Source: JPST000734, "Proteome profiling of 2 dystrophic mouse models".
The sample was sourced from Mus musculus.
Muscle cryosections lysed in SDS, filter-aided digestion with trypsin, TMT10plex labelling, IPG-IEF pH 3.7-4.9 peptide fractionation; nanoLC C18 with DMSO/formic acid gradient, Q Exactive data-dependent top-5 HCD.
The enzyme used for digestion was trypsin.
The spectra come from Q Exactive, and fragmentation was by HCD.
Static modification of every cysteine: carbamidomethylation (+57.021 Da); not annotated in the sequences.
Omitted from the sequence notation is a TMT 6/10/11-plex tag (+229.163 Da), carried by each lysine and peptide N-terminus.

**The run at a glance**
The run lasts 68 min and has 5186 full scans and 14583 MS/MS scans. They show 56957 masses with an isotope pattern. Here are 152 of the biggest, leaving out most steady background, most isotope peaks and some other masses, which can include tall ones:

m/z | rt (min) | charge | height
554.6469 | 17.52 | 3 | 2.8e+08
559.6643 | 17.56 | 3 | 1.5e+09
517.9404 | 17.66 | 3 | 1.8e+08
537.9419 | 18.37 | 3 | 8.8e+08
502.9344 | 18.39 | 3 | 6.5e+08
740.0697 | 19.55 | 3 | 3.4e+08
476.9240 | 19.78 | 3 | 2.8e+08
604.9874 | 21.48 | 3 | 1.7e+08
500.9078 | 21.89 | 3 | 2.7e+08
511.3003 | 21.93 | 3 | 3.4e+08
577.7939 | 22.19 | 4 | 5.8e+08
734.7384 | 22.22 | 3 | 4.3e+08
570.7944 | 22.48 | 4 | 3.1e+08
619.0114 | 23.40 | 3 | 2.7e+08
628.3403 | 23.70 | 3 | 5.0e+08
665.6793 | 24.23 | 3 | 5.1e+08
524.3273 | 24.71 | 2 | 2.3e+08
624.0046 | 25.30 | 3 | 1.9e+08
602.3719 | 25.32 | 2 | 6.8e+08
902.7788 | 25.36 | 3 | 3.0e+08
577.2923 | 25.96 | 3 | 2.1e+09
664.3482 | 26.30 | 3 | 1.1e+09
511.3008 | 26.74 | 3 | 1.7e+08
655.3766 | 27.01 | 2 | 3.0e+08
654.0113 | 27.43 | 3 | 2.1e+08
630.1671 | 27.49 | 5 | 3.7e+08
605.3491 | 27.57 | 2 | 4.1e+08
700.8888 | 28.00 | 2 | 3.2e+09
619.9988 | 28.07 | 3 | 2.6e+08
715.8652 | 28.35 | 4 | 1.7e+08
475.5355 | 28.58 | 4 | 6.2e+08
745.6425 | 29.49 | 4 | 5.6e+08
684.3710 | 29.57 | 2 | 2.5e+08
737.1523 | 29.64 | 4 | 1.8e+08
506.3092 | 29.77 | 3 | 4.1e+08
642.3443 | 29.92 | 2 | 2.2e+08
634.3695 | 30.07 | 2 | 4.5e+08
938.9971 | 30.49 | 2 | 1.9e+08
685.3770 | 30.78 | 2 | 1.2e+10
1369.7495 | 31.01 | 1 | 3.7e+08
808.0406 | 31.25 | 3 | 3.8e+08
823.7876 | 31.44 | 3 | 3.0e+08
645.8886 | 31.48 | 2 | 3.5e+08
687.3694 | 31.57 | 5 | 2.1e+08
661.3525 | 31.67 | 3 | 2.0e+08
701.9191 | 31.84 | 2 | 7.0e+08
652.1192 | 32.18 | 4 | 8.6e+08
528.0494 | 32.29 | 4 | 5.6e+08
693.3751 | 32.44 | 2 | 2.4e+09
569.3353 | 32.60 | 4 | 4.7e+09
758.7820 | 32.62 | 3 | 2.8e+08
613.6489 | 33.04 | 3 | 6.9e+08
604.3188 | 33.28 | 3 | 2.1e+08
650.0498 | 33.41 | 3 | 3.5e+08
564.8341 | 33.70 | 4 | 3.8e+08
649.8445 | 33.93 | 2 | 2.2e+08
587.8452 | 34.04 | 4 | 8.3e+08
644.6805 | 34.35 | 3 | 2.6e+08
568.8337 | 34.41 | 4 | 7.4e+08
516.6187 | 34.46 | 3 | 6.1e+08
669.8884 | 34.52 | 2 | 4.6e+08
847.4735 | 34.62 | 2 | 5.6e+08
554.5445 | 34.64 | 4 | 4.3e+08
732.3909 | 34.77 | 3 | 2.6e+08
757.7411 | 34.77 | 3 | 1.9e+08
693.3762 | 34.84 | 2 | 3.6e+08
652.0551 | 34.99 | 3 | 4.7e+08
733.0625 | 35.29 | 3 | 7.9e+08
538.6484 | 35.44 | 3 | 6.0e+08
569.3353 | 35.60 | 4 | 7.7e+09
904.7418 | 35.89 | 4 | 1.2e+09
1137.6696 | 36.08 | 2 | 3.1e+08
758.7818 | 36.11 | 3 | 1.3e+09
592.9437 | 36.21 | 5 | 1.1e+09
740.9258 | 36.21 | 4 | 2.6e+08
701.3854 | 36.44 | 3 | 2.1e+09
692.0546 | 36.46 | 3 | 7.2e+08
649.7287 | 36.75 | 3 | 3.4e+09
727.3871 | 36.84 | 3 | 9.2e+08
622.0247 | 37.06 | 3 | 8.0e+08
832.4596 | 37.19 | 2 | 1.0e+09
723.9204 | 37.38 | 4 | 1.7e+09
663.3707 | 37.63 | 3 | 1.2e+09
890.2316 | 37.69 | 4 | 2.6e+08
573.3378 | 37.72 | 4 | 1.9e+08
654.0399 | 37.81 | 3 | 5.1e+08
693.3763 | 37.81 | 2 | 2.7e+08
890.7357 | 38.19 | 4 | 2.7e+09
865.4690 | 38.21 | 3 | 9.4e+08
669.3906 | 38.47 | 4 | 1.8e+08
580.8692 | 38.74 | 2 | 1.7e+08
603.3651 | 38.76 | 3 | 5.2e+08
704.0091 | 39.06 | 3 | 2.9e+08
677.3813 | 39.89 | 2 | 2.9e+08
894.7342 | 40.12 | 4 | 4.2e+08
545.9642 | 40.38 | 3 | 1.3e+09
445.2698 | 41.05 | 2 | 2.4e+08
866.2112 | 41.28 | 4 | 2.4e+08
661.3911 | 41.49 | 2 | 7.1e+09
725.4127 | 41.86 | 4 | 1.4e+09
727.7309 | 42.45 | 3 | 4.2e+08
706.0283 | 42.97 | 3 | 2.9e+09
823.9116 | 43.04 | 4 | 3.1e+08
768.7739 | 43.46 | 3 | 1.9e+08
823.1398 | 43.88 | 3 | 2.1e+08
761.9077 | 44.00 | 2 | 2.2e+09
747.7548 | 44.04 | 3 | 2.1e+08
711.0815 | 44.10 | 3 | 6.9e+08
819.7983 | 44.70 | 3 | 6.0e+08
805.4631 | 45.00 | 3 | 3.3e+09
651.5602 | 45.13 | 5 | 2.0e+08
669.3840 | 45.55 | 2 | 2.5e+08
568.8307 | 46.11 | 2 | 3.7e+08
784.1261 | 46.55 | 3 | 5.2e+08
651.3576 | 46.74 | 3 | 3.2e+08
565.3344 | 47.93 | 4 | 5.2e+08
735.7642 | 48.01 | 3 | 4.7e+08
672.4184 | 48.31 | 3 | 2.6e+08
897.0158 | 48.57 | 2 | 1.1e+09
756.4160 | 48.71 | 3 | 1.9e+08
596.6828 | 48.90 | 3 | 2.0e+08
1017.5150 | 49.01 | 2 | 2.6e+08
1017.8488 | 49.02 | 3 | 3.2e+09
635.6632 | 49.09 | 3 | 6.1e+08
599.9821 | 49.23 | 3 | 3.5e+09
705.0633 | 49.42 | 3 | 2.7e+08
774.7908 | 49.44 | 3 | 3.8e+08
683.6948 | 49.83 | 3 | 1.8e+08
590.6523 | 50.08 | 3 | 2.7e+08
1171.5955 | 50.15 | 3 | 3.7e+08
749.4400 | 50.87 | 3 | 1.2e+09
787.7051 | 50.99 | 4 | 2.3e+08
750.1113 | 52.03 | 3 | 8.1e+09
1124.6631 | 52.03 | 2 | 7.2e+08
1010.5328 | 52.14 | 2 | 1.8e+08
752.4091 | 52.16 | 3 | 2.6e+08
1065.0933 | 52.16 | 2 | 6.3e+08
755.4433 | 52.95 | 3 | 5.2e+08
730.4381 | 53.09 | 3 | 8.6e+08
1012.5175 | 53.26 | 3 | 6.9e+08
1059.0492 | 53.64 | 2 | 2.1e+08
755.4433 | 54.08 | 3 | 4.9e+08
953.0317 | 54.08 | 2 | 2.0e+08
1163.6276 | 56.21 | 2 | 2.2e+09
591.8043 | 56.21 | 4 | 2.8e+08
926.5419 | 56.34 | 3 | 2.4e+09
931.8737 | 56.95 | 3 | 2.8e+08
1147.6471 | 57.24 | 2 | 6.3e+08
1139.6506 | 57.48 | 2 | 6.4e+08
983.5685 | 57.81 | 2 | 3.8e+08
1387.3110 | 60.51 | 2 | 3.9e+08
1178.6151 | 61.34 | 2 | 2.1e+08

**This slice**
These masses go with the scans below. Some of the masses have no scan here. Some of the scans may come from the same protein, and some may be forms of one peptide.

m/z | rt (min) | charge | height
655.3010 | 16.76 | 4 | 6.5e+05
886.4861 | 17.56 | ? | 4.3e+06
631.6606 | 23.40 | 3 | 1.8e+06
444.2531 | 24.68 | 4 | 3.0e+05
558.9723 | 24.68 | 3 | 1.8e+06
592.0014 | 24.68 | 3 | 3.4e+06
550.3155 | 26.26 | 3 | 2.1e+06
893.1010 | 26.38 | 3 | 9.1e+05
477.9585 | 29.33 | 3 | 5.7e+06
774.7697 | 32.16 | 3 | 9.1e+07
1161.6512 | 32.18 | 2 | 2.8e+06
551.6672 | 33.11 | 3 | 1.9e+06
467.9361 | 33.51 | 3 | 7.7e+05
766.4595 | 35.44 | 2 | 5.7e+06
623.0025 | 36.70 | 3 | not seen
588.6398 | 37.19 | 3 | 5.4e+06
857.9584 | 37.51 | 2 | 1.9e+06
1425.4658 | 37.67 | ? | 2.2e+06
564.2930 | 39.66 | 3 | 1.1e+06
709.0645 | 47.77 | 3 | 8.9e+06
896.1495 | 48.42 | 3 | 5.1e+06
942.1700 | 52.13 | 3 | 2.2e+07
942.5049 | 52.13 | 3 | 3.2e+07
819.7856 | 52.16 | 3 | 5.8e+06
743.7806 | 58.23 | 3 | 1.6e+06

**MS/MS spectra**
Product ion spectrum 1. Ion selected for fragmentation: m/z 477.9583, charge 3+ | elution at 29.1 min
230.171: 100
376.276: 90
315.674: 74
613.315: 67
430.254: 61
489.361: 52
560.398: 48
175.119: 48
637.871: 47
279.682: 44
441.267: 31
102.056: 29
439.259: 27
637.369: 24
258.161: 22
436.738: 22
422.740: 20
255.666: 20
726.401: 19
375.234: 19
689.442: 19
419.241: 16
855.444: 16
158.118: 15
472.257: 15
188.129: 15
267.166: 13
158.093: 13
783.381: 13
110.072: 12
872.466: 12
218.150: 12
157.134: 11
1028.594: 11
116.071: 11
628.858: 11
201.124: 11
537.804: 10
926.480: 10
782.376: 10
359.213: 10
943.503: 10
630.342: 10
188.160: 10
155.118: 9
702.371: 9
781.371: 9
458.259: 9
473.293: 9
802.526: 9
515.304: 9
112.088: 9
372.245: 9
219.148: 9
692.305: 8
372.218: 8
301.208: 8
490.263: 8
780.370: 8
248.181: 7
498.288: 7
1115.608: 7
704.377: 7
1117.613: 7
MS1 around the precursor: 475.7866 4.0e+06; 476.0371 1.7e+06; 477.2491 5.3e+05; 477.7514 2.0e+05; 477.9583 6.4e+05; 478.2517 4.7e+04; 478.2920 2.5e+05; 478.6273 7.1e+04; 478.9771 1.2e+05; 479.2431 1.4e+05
Sequence: ERDIEALK
How sure: 0.99
Alternative assignments: none
What each peak is: 102.056 is E immonium | 112.088 is R-NH3 immonium | 230.171 is tag ion | 258.161 is b2^2+ | 315.674 is b3^2+ | 359.213 is b1 | 372.218 is b4^2+ | 376.276 is y1 | 436.738 is b5^2+ | 472.257 is b6^2+ | 489.361 is y2 | 498.288 is b2-NH3 | 560.398 is y3 | 613.315 is b3-NH3 | 630.342 is b3 | 689.442 is y4 | 726.401 is b4-NH3 | 802.526 is y5 | 855.444 is b5-NH3 | 872.466 is b5 | 926.480 is b6-NH3 | 943.503 is b6

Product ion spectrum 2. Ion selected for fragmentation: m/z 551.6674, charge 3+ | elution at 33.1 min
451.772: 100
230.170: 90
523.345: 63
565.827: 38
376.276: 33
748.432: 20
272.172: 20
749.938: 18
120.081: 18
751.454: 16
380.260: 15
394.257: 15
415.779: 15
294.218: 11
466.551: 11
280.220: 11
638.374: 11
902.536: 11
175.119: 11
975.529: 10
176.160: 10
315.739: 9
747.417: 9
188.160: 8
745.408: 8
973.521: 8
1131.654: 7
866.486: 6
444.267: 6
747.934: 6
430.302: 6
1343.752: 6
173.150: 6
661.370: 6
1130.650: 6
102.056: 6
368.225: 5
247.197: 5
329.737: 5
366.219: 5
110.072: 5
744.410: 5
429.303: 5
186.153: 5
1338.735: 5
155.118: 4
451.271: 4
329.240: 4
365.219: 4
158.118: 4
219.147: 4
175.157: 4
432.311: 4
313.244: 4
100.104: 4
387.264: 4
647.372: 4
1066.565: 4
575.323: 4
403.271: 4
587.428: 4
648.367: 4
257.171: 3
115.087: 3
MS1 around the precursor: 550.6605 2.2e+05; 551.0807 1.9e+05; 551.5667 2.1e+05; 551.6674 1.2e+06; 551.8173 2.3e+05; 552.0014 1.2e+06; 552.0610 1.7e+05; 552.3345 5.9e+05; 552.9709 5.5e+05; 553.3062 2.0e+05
Sequence: KAEDIDFK
How sure: 0.99
Alternative assignments: none
What each peak is: 102.056 is E immonium | 120.081 is F immonium | 230.170 is tag ion | 294.218 is b1^2+ | 329.737 is b2^2+ | 376.276 is y1 | 394.257 is b3^2+ | 451.772 is b4^2+ | 523.345 is y2 | 565.827 is b6^2+ | 587.428 is b1 | 638.374 is y3 | 751.454 is y4 | 866.486 is y5 | 902.536 is b4 | 1066.565 is y7 | 1130.650 is b6 | 1131.654 is b6 isotope

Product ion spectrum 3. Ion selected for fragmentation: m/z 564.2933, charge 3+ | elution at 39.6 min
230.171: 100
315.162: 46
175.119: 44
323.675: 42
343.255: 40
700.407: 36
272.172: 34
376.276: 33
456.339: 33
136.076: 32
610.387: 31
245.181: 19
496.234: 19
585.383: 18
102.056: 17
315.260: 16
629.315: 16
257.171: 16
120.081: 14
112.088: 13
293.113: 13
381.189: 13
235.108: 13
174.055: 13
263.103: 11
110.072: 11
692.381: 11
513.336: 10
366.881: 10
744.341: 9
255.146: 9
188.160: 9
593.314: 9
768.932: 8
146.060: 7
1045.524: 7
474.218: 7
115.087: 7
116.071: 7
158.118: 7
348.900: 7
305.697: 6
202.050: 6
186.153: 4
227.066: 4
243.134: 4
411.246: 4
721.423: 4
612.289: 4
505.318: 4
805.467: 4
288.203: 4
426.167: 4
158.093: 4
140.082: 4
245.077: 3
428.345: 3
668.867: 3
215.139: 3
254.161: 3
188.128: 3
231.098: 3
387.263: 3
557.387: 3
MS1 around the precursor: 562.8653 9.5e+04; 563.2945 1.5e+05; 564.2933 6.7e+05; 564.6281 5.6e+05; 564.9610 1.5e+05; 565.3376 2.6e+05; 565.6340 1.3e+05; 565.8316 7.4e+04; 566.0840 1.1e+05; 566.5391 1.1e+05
Sequence: LIEDTEDW[Dioxidation]RPR
How sure: 0.90
Alternative assignments: none
What each peak is: 102.056 is E immonium | 112.088 is R-NH3 immonium | 158.093 is y1-NH3 | 175.119 is y1 | 215.139 is int(IE-CO) | 227.066 is int(ED-H2O) | 230.171 is tag ion | 231.098 is int(TE) | 243.134 is int(IE) | 245.077 is int(ED) | 254.161 is y2-H2O | 255.146 is y2-NH3 | 272.172 is y2 | 315.162 is y4-NH3^2+ | 315.260 is a1 | 323.675 is y4^2+ | 343.255 is b1 | 381.189 is y5^2+ | 411.246 is y3-NH3 | 428.345 is a2 | 456.339 is b2 | 496.234 is y7^2+ | 557.387 is a3 | 585.383 is b3 | 629.315 is y4-NH3 | 700.407 is b4 | 744.341 is y5-NH3 | 1045.524 is b7

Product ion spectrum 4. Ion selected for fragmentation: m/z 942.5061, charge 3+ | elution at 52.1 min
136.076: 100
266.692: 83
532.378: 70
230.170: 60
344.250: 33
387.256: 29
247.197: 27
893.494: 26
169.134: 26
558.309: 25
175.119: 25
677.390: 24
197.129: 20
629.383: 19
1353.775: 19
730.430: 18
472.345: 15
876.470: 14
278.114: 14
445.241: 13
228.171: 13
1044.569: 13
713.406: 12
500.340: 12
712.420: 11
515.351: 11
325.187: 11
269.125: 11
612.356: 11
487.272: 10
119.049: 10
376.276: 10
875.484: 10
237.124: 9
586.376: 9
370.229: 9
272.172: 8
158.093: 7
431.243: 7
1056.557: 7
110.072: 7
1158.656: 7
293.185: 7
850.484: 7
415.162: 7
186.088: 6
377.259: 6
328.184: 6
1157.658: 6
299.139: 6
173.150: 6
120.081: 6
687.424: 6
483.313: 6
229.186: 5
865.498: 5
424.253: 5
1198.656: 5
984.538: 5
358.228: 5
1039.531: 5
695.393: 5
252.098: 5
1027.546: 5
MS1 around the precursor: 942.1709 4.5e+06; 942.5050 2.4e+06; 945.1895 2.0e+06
Sequence: RLETYYN[Deamidated]ATEPVISFYDKR via the M+1 peak
How sure: 0.55
Alternative assignments: RLETYYNATEPVISFYDKR via the M+2 peak [0.05]; something unlisted [0.40]
The 1 Da shift has two readings: isotope or deamidation.
What each peak is, assuming the first: 120.081 is F immonium | 136.076 is Y immonium | 158.093 is y1-NH3 | 169.134 is int(PV-CO) | 175.119 is y1 | 197.129 is int(PV) | 230.170 is tag ion | 266.692 is y2^2+ | 515.351 is y2-NH3 | 532.378 is y2 | 677.390 is y9^2+ | 712.420 is b4-NH3 | 875.484 is b5-NH3 | 876.470 is y13-H2O^2+ | 1027.546 is y6-NH3 | 1039.531 is y15-H2O^2+ | 1044.569 is y6 | 1157.658 is y7 | 1158.656 is y7 isotope | 1353.775 is y9

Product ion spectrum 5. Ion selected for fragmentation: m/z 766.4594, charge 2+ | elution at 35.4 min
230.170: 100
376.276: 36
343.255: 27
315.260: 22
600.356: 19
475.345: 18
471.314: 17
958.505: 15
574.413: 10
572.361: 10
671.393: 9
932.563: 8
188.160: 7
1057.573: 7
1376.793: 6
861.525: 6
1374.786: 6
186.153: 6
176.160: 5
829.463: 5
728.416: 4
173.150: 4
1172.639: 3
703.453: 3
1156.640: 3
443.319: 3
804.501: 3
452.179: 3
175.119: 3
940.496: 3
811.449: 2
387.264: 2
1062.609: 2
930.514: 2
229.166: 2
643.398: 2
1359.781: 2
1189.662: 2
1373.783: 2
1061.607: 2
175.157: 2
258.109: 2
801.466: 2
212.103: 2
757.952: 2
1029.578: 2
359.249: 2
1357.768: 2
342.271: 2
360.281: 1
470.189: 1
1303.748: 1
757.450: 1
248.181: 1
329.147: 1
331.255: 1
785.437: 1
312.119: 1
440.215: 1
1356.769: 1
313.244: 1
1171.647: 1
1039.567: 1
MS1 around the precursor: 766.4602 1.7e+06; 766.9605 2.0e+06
Sequence: IQEAGTEVVK
How sure: 0.99
Alternative assignments: none
What each peak is: 230.170 is tag ion | 258.109 is int(QE) | 315.260 is a1 | 329.147 is int(QEA) | 343.255 is b1 | 359.249 is y1-NH3 | 376.276 is y1 | 443.319 is a2 | 471.314 is b2 | 475.345 is y2 | 572.361 is a3 | 574.413 is y3 | 600.356 is b3 | 643.398 is a4 | 671.393 is b4 | 703.453 is y4 | 728.416 is b5 | 757.450 is prec-H2O^2+ | 757.952 is prec-NH3^2+ | 801.466 is a6 | 804.501 is y5 | 811.449 is b6-H2O | 829.463 is b6 | 861.525 is y6 | 930.514 is a7 | 932.563 is y7 | 940.496 is b7-H2O | 958.505 is b7 | 1029.578 is a8 | 1039.567 is b8-H2O | 1057.573 is b8 | 1061.607 is y8 | 1062.609 is y8 isotope | 1156.640 is b9 | 1171.647 is y9-H2O | 1172.639 is y9-NH3 | 1189.662 is y9

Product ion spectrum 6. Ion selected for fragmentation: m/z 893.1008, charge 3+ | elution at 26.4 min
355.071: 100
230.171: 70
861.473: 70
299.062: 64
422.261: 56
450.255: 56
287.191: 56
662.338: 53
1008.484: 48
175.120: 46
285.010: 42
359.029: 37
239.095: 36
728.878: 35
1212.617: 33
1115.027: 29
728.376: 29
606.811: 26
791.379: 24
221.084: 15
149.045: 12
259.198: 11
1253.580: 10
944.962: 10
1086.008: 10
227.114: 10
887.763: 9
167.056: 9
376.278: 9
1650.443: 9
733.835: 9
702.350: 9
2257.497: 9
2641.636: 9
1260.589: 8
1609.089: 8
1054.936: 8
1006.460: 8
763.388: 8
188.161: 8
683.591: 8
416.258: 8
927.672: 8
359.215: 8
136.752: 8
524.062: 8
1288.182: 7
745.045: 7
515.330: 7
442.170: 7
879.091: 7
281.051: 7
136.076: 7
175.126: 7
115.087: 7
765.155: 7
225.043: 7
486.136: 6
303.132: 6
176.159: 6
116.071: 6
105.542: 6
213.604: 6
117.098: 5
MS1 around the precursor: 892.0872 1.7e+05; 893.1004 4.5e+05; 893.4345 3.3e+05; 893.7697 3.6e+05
Sequence: GYPDETNSESRPPQQSCVLQR
How sure: 0.99
Alternative assignments: none
What each peak is: 136.076 is Y immonium | 175.120 is y1 | 230.171 is tag ion | 259.198 is a1 | 287.191 is b1 | 303.132 is int(TNS) | 416.258 is y3 | 422.261 is a2 | 450.255 is b2 | 515.330 is y4 | 606.811 is y10^2+ | 662.338 is b4 | 728.376 is y12^2+ | 728.878 is y12^2+ isotope | 791.379 is b5 | 1006.460 is b7 | 1008.484 is y17^2+ | 1212.617 is y10

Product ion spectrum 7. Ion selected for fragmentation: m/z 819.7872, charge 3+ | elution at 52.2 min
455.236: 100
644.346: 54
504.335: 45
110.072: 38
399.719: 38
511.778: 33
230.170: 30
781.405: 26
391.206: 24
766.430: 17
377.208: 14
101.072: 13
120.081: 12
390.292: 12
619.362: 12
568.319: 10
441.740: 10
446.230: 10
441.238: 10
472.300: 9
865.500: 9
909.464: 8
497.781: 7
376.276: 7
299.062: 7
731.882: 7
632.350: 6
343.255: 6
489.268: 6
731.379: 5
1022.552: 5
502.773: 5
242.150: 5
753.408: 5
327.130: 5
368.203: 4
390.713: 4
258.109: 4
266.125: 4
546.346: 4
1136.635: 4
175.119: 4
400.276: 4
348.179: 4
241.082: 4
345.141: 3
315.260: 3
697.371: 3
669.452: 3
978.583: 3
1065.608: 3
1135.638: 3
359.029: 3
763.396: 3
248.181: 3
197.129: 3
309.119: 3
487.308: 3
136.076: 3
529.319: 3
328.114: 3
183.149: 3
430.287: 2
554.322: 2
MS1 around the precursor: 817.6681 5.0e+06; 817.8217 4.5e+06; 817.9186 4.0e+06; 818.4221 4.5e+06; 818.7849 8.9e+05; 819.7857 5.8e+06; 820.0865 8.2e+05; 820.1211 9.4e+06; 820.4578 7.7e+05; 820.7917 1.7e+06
Sequence: unidentified

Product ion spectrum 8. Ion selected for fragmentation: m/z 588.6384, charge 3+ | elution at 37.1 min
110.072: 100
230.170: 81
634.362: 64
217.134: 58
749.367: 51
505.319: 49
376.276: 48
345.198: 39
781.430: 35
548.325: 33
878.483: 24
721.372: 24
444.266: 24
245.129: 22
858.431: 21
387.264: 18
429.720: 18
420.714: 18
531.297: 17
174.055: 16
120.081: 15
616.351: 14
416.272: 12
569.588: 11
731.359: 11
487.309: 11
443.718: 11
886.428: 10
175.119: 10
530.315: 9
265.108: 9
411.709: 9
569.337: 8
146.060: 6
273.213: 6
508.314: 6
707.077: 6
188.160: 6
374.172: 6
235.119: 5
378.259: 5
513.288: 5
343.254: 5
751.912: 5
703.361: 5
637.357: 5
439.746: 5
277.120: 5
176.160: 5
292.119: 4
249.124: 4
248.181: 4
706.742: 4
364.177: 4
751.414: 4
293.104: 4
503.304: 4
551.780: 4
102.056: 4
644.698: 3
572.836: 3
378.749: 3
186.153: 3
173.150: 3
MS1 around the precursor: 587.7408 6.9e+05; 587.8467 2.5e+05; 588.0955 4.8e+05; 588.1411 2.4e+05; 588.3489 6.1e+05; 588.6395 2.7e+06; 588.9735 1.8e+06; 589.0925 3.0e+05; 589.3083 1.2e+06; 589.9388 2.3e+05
Sequence: DVSW[Dioxidation]HPFEEK
How sure: 0.90
Alternative assignments: none
What each peak is: 102.056 is E immonium | 110.072 is H immonium | 120.081 is F immonium | 217.134 is int(PF-CO) | 230.170 is tag ion | 235.119 is int(HP) | 245.129 is int(PF) | 249.124 is int(FE-CO) | 277.120 is int(FE) | 345.198 is b1 | 374.172 is int(PFE) | 376.276 is y1 | 416.272 is a2 | 439.746 is y5^2+ | 443.718 is b5^2+ | 444.266 is b2 | 487.309 is y2-H2O | 503.304 is a3 | 505.319 is y2 | 513.288 is b3-H2O | 531.297 is b3 | 616.351 is y3-H2O | 634.362 is y3 | 721.372 is a4 | 731.359 is b4-H2O | 749.367 is b4 | 781.430 is y4 | 858.431 is a5 | 878.483 is y5 | 886.428 is b5

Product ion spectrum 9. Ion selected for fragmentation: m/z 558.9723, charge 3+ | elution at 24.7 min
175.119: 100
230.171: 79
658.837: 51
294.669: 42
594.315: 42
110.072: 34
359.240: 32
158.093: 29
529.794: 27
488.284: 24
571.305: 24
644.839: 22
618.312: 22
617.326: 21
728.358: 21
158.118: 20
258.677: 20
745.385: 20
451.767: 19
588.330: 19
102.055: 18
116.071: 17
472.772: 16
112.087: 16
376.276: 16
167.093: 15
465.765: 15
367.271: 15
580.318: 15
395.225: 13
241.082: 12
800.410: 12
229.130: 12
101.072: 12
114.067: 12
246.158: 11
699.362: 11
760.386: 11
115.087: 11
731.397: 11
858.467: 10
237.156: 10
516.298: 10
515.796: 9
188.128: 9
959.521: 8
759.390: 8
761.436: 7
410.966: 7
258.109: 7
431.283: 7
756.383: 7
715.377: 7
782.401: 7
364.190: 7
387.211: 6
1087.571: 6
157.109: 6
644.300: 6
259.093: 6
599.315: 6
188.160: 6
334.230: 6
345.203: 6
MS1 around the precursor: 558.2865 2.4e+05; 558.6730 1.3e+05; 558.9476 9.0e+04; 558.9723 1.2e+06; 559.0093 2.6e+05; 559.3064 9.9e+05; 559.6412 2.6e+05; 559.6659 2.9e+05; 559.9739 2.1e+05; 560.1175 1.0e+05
Sequence: SRDQTLQEELAR
How sure: 0.99
Alternative assignments: none
What each peak is: 101.072 is Q immonium | 102.055 is E immonium | 112.087 is R-NH3 immonium | 157.109 is y1-H2O | 158.093 is y1-NH3 | 175.119 is y1 | 229.130 is y2-NH3 | 230.171 is tag ion | 237.156 is b2^2+ | 241.082 is int(EE-H2O) | 246.158 is y2 | 258.109 is int(QE) | 259.093 is int(EE) | 294.669 is b3^2+ | 359.240 is y3 | 364.190 is y6-H2O^2+ | 465.765 is b6^2+ | 488.284 is y4 | 529.794 is b7^2+ | 571.305 is b3-NH3 | 588.330 is b3 | 594.315 is b8^2+ | 599.315 is y5-H2O | 617.326 is y5 | 658.837 is b9^2+ | 699.362 is b4-NH3 | 715.377 is b10^2+ | 728.358 is y6-NH3 | 745.385 is y6 | 800.410 is b5-NH3 | 858.467 is y7 | 959.521 is y8 | 1087.571 is y9

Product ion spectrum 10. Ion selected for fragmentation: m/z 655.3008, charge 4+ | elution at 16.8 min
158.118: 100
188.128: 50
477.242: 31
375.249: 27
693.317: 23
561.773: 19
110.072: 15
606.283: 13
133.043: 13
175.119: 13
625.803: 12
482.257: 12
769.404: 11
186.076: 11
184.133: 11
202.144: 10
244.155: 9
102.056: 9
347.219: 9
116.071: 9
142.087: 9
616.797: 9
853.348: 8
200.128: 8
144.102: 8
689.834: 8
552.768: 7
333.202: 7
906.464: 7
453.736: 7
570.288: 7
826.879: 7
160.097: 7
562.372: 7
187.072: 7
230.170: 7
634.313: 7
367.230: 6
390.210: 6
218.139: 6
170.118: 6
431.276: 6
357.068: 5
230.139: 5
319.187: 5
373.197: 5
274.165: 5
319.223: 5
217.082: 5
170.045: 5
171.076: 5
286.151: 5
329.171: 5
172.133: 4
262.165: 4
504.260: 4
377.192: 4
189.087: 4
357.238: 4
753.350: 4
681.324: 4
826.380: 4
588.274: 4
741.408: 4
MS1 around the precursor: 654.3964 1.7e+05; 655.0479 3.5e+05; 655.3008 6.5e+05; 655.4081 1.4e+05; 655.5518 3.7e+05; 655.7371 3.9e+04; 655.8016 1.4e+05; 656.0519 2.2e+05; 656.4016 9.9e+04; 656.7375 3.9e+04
Sequence: HDSSLHTDQQSGELCSESSQR via the M+1 peak
How sure: 0.99
Alternative assignments: none
What each peak is: 102.056 is E immonium | 110.072 is H immonium | 133.043 is C(cam) immonium | 175.119 is y1 | 230.170 is tag ion | 286.151 is y2-NH3 | 367.230 is b1 | 390.210 is y3 | 453.736 is b6^2+ | 477.242 is y4 | 482.257 is b2 | 504.260 is b7^2+ | 552.768 is b8-H2O^2+ | 561.773 is b8^2+ | 588.274 is y5-H2O | 606.283 is y5 | 616.797 is b9-H2O^2+ | 625.803 is b9^2+ | 681.324 is b10-NH3^2+ | 689.834 is b10^2+ | 693.317 is y6 | 741.408 is a5 | 753.350 is b12-NH3^2+ | 769.404 is b5 | 826.380 is b13^2+ | 826.879 is b13^2+ isotope | 853.348 is y7 | 906.464 is b6

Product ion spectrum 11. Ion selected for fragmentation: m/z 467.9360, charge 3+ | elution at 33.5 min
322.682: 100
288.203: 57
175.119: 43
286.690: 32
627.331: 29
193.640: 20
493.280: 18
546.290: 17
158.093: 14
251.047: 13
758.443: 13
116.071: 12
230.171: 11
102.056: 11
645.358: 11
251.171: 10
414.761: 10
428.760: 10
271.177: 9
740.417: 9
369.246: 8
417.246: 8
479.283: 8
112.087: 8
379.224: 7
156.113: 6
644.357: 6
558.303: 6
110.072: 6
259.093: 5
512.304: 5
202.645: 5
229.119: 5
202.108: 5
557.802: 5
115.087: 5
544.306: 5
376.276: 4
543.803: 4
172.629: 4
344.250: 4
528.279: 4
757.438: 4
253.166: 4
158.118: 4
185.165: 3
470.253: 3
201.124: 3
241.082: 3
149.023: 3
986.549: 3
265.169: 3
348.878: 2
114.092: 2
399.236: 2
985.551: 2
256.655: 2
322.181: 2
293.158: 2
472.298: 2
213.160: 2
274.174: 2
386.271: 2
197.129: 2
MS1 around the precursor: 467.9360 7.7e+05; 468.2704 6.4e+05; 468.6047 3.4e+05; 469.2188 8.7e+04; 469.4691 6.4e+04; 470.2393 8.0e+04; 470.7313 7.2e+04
Sequence: RE[Methyl]DLVEEIR
How sure: 0.90
Alternative assignments: none
What each peak is: 102.056 is E immonium | 112.087 is R-NH3 immonium | 158.093 is y1-NH3 | 175.119 is y1 | 185.165 is int(LV-CO) | 193.640 is b1^2+ | 201.124 is int(DL-CO) | 213.160 is int(LV) | 229.119 is int(DL) | 230.171 is tag ion | 241.082 is int(E[Methyl]D-H2O) | 256.655 is b2-NH3^2+ | 259.093 is int(E[Methyl]D) | 265.169 is b2^2+ | 271.177 is y2-NH3 | 288.203 is y2 | 322.682 is b3^2+ | 379.224 is b4^2+ | 386.271 is b1 | 399.236 is y3-H2O | 417.246 is y3 | 428.760 is b5^2+ | 493.280 is b6^2+ | 512.304 is b2-NH3 | 528.279 is y4-H2O | 546.290 is y4 | 557.802 is b7^2+ | 558.303 is b7^2+ isotope | 627.331 is b3-NH3 | 644.357 is b3 | 645.358 is y5 | 740.417 is b4-NH3 | 757.438 is b4 | 758.443 is y6 | 985.551 is b6

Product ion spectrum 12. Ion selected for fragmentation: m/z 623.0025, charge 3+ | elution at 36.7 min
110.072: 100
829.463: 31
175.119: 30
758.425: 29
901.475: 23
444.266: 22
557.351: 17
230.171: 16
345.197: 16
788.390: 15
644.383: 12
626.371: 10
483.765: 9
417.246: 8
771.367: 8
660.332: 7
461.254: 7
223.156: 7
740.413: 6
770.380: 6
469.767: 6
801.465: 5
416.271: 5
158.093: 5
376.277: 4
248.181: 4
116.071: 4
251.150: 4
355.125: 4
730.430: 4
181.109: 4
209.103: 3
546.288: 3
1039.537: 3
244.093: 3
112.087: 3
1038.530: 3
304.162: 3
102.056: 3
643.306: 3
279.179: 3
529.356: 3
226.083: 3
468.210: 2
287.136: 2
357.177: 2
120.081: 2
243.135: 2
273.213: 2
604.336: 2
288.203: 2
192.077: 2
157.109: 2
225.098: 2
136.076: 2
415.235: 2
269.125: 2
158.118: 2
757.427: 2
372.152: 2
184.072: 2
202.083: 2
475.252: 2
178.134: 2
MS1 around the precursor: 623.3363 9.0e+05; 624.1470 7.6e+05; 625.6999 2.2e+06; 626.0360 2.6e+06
Sequence: DVLSNAHIQNELER
How sure: 0.99
Alternative assignments: none
What each peak is: 102.056 is E immonium | 110.072 is H immonium | 112.087 is R-NH3 immonium | 157.109 is y1-H2O | 158.093 is y1-NH3 | 175.119 is y1 | 181.109 is int(AH-CO) | 184.072 is int(SN-H2O) | 202.083 is int(SN) | 209.103 is int(AH) | 223.156 is int(HI-CO) | 226.083 is int(NE-H2O) | 230.171 is tag ion | 243.135 is int(EL) | 244.093 is int(NE) | 251.150 is int(HI) | 287.136 is y2-NH3 | 304.162 is y2 | 345.197 is b1 | 357.177 is int(NEL) | 372.152 is int(QNE) | 416.271 is a2 | 417.246 is y3 | 444.266 is b2 | 475.252 is b7-NH3^2+ | 483.765 is b7^2+ | 529.356 is a3 | 546.288 is y4 | 557.351 is b3 | 604.336 is b9^2+ | 626.371 is b4-H2O | 643.306 is y5-NH3 | 644.383 is b4 | 660.332 is y5 | 730.430 is a5 | 740.413 is b5-H2O | 758.425 is b5 | 770.380 is y6-H2O | 771.367 is y6-NH3 | 788.390 is y6 | 801.465 is a6 | 829.463 is b6 | 901.475 is y7 | 1038.530 is y8 | 1039.537 is y8 isotope

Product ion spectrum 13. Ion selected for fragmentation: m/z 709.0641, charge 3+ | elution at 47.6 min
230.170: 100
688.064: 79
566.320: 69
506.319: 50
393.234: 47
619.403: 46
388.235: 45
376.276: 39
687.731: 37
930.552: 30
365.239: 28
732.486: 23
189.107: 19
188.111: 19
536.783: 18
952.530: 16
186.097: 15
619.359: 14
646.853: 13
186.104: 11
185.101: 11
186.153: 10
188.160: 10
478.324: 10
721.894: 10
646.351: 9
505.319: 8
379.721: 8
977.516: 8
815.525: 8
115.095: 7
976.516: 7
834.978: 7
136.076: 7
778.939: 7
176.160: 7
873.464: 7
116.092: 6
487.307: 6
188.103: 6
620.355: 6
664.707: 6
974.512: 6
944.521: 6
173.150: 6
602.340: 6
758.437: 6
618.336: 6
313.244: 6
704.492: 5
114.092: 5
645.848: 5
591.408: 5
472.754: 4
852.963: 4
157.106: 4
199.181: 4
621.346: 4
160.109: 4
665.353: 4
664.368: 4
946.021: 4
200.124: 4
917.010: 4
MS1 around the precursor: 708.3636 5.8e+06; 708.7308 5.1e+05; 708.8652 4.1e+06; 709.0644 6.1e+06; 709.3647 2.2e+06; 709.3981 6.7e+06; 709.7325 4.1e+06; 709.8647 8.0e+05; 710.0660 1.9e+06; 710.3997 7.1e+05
Sequence: YLLLM[Oxidation]DLQDRNEK
How sure: 0.99
Alternative assignments: none
What each peak is: 136.076 is Y immonium | 230.170 is tag ion | 365.239 is a1 | 376.276 is y1 | 379.721 is y4-NH3^2+ | 388.235 is y4^2+ | 393.234 is b1 | 478.324 is a2 | 487.307 is y2-H2O | 505.319 is y2 | 506.319 is b2 | 566.320 is y7^2+ | 591.408 is a3 | 602.340 is y3-NH3 | 619.359 is y3 | 619.403 is b3 | 687.731 is prec-CH4SO^3+ | 688.064 is prec-CH4SO^3+ isotope | 704.492 is a4 | 732.486 is b4 | 758.437 is y4-NH3 | 815.525 is b5-CH4SO | 873.464 is y5-NH3 | 930.552 is b6-CH4SO

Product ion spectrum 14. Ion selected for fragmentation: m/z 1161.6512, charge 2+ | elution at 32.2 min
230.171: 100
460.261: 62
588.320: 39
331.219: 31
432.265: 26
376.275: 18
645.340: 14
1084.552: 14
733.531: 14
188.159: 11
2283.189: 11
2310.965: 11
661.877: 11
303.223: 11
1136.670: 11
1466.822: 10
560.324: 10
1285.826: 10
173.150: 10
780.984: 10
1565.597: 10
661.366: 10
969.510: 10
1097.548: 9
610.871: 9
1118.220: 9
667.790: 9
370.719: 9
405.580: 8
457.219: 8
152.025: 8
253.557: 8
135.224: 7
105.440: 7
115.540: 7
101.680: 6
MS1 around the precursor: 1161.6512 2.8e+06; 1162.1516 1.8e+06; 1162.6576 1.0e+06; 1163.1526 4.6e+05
Sequence: TEQGPQVDETQFKK
How sure: 0.99
Alternative assignments: none
What each peak is: 230.171 is tag ion | 303.223 is a1 | 331.219 is b1 | 376.275 is y1 | 432.265 is a2 | 460.261 is b2 | 560.324 is a3 | 588.320 is b3 | 645.340 is b4 | 733.531 is y2 | 969.510 is b7 | 1084.552 is b8

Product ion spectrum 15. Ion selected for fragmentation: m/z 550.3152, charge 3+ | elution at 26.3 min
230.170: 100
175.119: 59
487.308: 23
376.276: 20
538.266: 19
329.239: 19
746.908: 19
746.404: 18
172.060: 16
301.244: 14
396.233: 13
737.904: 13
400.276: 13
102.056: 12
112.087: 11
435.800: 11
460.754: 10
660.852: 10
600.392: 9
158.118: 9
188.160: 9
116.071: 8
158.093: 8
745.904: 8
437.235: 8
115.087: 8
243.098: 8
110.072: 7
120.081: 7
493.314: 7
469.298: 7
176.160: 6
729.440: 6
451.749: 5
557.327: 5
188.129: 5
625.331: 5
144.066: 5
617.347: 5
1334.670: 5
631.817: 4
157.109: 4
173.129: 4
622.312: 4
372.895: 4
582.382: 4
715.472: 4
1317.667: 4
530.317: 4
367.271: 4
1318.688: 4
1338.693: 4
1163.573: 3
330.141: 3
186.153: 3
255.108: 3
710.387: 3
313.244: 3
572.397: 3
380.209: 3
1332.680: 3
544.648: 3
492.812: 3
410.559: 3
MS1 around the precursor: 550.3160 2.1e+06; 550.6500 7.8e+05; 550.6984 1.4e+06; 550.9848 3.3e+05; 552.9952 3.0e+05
Sequence: VASLEESKGDR
How sure: 0.99
Alternative assignments: none
What each peak is: 102.056 is E immonium | 112.087 is R-NH3 immonium | 157.109 is y1-H2O | 158.093 is y1-NH3 | 175.119 is y1 | 230.170 is tag ion | 301.244 is a1 | 329.239 is b1 | 330.141 is y3-NH3 | 396.233 is y5^2+ | 400.276 is b2 | 451.749 is y6-H2O^2+ | 460.754 is y6^2+ | 469.298 is b3-H2O | 487.308 is b3 | 530.317 is int(KGD) | 572.397 is a4 | 582.382 is b4-H2O | 600.392 is b4 | 617.347 is int(SKGD) | 625.331 is y9^2+ | 660.852 is y10^2+ | 729.440 is b5

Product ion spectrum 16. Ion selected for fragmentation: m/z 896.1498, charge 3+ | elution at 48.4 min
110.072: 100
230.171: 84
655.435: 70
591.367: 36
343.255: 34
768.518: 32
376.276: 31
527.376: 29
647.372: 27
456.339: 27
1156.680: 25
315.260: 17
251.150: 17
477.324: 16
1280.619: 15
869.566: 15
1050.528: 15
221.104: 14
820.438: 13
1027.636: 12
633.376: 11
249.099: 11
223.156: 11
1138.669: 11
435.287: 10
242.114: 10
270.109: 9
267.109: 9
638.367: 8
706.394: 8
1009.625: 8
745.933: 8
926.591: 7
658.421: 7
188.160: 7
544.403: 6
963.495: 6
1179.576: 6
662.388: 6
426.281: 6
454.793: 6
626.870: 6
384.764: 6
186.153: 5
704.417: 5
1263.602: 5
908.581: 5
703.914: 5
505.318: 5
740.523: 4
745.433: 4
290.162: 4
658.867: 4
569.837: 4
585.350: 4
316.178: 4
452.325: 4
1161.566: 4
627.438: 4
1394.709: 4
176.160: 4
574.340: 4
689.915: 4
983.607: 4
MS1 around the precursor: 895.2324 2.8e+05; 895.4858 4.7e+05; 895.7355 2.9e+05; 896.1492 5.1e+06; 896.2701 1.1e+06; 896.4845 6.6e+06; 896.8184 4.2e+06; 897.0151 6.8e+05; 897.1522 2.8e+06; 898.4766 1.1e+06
Sequence: ILAQITGTEHLTESE[Methyl]NDNTK
How sure: 0.90
Alternative assignments: none
What each peak is: 110.072 is H immonium | 223.156 is int(HL-CO) | 230.171 is tag ion | 249.099 is int(EH-H2O) | 251.150 is int(HL) | 267.109 is int(EH) | 315.260 is a1 | 343.255 is b1 | 376.276 is y1 | 456.339 is b2 | 477.324 is y2 | 527.376 is b3 | 574.340 is y3-NH3 | 591.367 is y3 | 627.438 is a4 | 638.367 is b10-H2O^2+ | 647.372 is b10^2+ | 655.435 is b4 | 703.914 is b11^2+ | 704.417 is b11^2+ isotope | 706.394 is y4 | 740.523 is a5 | 745.433 is b12-H2O^2+ | 745.933 is b12-NH3^2+ | 768.518 is b5 | 820.438 is y5 | 869.566 is b6 | 908.581 is b7-H2O | 926.591 is b7 | 963.495 is y6 | 1009.625 is b8-H2O | 1027.636 is b8 | 1050.528 is y7 | 1138.669 is b9-H2O | 1156.680 is b9 | 1161.566 is y8-H2O | 1179.576 is y8 | 1263.602 is y9-NH3 | 1280.619 is y9

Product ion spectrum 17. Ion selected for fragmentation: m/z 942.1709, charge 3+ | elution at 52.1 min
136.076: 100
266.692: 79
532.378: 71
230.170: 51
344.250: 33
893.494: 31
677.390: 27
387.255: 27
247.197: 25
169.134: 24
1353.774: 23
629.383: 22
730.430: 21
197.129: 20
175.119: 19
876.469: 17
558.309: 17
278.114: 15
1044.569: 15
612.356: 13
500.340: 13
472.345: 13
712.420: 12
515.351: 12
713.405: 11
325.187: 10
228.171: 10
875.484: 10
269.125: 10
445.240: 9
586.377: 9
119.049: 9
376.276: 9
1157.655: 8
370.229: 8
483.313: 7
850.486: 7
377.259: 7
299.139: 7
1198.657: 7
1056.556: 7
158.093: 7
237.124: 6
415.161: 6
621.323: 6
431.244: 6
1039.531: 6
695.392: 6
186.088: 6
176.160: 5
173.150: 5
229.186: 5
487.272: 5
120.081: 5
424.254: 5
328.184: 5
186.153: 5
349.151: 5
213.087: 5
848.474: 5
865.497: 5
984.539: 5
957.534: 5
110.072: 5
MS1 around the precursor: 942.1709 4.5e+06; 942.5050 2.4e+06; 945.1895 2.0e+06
Sequence: R[Deamidated]LETYYNATEPVISFYDKR
How sure: 0.90
Alternative assignments: none
What each peak is: 120.081 is F immonium | 136.076 is Y immonium | 158.093 is y1-NH3 | 169.134 is int(PV-CO) | 175.119 is y1 | 186.088 is int(NA) | 197.129 is int(PV) | 230.170 is tag ion | 266.692 is y2^2+ | 278.114 is int(YN) | 349.151 is int(YNA) | 387.255 is b1 | 472.345 is a2 | 483.313 is b2-NH3 | 500.340 is b2 | 515.351 is y2-NH3 | 532.378 is y2 | 612.356 is b3-NH3 | 621.323 is b8^2+ | 629.383 is b3 | 677.390 is y9^2+ | 712.420 is b4-H2O | 713.405 is b4-NH3 | 730.430 is b4 | 865.497 is a5 | 875.484 is b5-H2O | 876.469 is b5-NH3 | 893.494 is b5 | 957.534 is y5 | 1039.531 is b6-NH3 | 1044.569 is y6 | 1056.556 is b6 | 1157.655 is y7 | 1353.774 is y9

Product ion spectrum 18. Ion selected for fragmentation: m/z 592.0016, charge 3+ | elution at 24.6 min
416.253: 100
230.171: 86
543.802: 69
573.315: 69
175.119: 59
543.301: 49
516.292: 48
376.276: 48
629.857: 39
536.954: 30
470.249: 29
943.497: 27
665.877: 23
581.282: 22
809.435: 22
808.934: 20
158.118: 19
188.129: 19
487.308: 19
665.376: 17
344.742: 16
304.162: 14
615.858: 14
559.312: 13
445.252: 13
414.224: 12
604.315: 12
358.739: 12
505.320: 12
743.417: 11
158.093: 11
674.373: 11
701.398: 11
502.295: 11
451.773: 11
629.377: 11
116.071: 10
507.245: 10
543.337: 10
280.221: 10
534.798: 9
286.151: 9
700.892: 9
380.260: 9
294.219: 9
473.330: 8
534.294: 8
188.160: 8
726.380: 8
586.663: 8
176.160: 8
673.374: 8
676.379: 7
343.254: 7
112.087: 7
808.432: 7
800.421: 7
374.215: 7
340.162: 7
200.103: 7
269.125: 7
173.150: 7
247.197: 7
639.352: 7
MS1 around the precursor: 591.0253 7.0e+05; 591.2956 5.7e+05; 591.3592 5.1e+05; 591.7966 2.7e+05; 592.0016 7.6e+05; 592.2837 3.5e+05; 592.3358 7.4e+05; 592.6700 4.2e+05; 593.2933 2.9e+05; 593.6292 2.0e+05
Sequence: KEDAENLAAAQR
How sure: 0.99
Alternative assignments: none
What each peak is: 112.087 is R-NH3 immonium | 158.093 is y1-NH3 | 175.119 is y1 | 230.171 is tag ion | 286.151 is y2-NH3 | 294.219 is b1^2+ | 358.739 is b2^2+ | 374.215 is y3 | 416.253 is b3^2+ | 445.252 is y4 | 451.773 is b4^2+ | 516.292 is y5 | 573.315 is b6^2+ | 629.377 is y6 | 629.857 is b7^2+ | 665.376 is b8^2+ | 665.877 is b8^2+ isotope | 700.892 is b9^2+ | 701.398 is b9^2+ isotope | 743.417 is y7 | 943.497 is y9

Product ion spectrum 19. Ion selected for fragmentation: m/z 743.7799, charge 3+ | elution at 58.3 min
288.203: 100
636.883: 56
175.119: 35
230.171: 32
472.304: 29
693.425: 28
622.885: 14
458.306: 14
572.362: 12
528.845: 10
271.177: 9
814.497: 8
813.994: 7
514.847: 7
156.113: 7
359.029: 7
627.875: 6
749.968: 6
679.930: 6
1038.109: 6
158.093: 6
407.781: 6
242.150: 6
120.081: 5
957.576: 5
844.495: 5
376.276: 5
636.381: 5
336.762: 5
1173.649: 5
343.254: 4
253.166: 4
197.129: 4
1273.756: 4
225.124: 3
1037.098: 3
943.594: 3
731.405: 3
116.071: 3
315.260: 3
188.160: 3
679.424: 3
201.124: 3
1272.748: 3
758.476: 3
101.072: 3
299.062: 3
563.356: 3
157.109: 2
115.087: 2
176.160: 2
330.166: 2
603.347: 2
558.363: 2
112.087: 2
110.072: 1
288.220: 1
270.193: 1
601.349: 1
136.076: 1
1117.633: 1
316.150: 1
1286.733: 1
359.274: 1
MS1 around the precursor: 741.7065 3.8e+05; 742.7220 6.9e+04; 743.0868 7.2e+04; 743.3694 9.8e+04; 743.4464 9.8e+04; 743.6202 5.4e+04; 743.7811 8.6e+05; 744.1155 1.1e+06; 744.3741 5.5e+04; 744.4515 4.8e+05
Sequence: LKNELSELLQLSDIR
How sure: 0.99
Alternative assignments: none
What each peak is: 101.072 is Q immonium | 112.087 is R-NH3 immonium | 157.109 is y1-H2O | 158.093 is y1-NH3 | 175.119 is y1 | 201.124 is int(LS) | 230.171 is tag ion | 242.150 is int(LQ) | 270.193 is y2-H2O | 271.177 is y2-NH3 | 288.203 is y2 | 315.260 is a1 | 316.150 is int(LSD) | 330.166 is int(ELS) | 343.254 is b1 | 407.781 is b3^2+ | 472.304 is b4^2+ | 528.845 is b5^2+ | 563.356 is b6-H2O^2+ | 572.362 is b6^2+ | 601.349 is int(KNE) | 603.347 is y5 | 627.875 is b7-H2O^2+ | 636.883 is b7^2+ | 693.425 is b8^2+ | 731.405 is y6 | 749.968 is b9^2+ | 813.994 is b10^2+ | 814.497 is b10^2+ isotope | 844.495 is y7 | 943.594 is b4 | 957.576 is y8 | 1173.649 is y10 | 1272.748 is b7 | 1273.756 is b7 isotope | 1286.733 is y11

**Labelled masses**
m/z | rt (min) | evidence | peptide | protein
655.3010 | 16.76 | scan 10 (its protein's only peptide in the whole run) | HDSSLHTDQQSGELCSESSQR via the M+1 peak | Akap9 (rests on one peptide)
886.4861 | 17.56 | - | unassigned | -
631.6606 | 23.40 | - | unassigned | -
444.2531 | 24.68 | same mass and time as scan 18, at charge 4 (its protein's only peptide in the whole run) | KEDAENLAAAQR | Arfgef1 (rests on one peptide)
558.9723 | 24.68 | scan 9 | SRDQTLQEELAR | Actn3
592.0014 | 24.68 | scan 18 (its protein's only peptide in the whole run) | KEDAENLAAAQR | Arfgef1 (rests on one peptide)
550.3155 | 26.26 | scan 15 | VASLEESKGDR | Ckap4
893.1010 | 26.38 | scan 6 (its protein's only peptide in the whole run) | GYPDETNSESRPPQQSCVLQR | Nsrp1 (rests on one peptide)
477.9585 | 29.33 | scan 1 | ERDIEALK | Ckap4
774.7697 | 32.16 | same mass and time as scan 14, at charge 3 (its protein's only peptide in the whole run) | TEQGPQVDETQFKK | Aldh2 (rests on one peptide)
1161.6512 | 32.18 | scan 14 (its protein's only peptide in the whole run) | TEQGPQVDETQFKK | Aldh2 (rests on one peptide)
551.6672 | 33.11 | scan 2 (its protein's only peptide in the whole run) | KAEDIDFK | Pgap1 (rests on one peptide)
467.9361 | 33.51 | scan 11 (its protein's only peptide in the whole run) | RE[Methyl]DLVEEIR | Hars1 (rests on one peptide)
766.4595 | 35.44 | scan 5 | IQEAGTEVVK | Mdh2
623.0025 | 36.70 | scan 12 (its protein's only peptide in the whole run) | DVLSNAHIQNELER | Polr2a (rests on one peptide)
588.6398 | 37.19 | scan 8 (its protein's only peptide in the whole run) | DVSW[Dioxidation]HPFEEK | Dcaf11 (rests on one peptide)
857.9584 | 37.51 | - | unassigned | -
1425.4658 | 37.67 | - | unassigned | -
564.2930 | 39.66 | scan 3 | LIEDTEDW[Dioxidation]RPR | Pdlim5
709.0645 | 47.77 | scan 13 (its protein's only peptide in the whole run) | YLLLM[Oxidation]DLQDRNEK | Me1 (rests on one peptide)
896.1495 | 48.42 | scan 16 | ILAQITGTEHLTESE[Methyl]NDNTK | Pdlim5
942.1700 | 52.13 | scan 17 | R[Deamidated]LETYYNATEPVISFYDKR | Ak1
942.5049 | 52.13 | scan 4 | RLETYYN[Deamidated]ATEPVISFYDKR via the M+1 peak (uncertain) | Ak1, if the peptide is right
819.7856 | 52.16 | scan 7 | unassigned | -
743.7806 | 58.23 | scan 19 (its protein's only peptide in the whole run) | LKNELSELLQLSDIR | TCAIM (rests on one peptide)

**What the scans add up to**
- Scans 1 and 15: 2 peptides of Cytoskeleton-associated protein 4 (Ckap4, Q8BMK4). These scans cover residues 252-262 and 284-291 of its 575 residues.
- Scans 3 and 16: 2 peptides of PDZ and LIM domain protein 5 (Pdlim5, Q8CI51). These scans cover residues 264-274 and 285-304 of its 591 residues.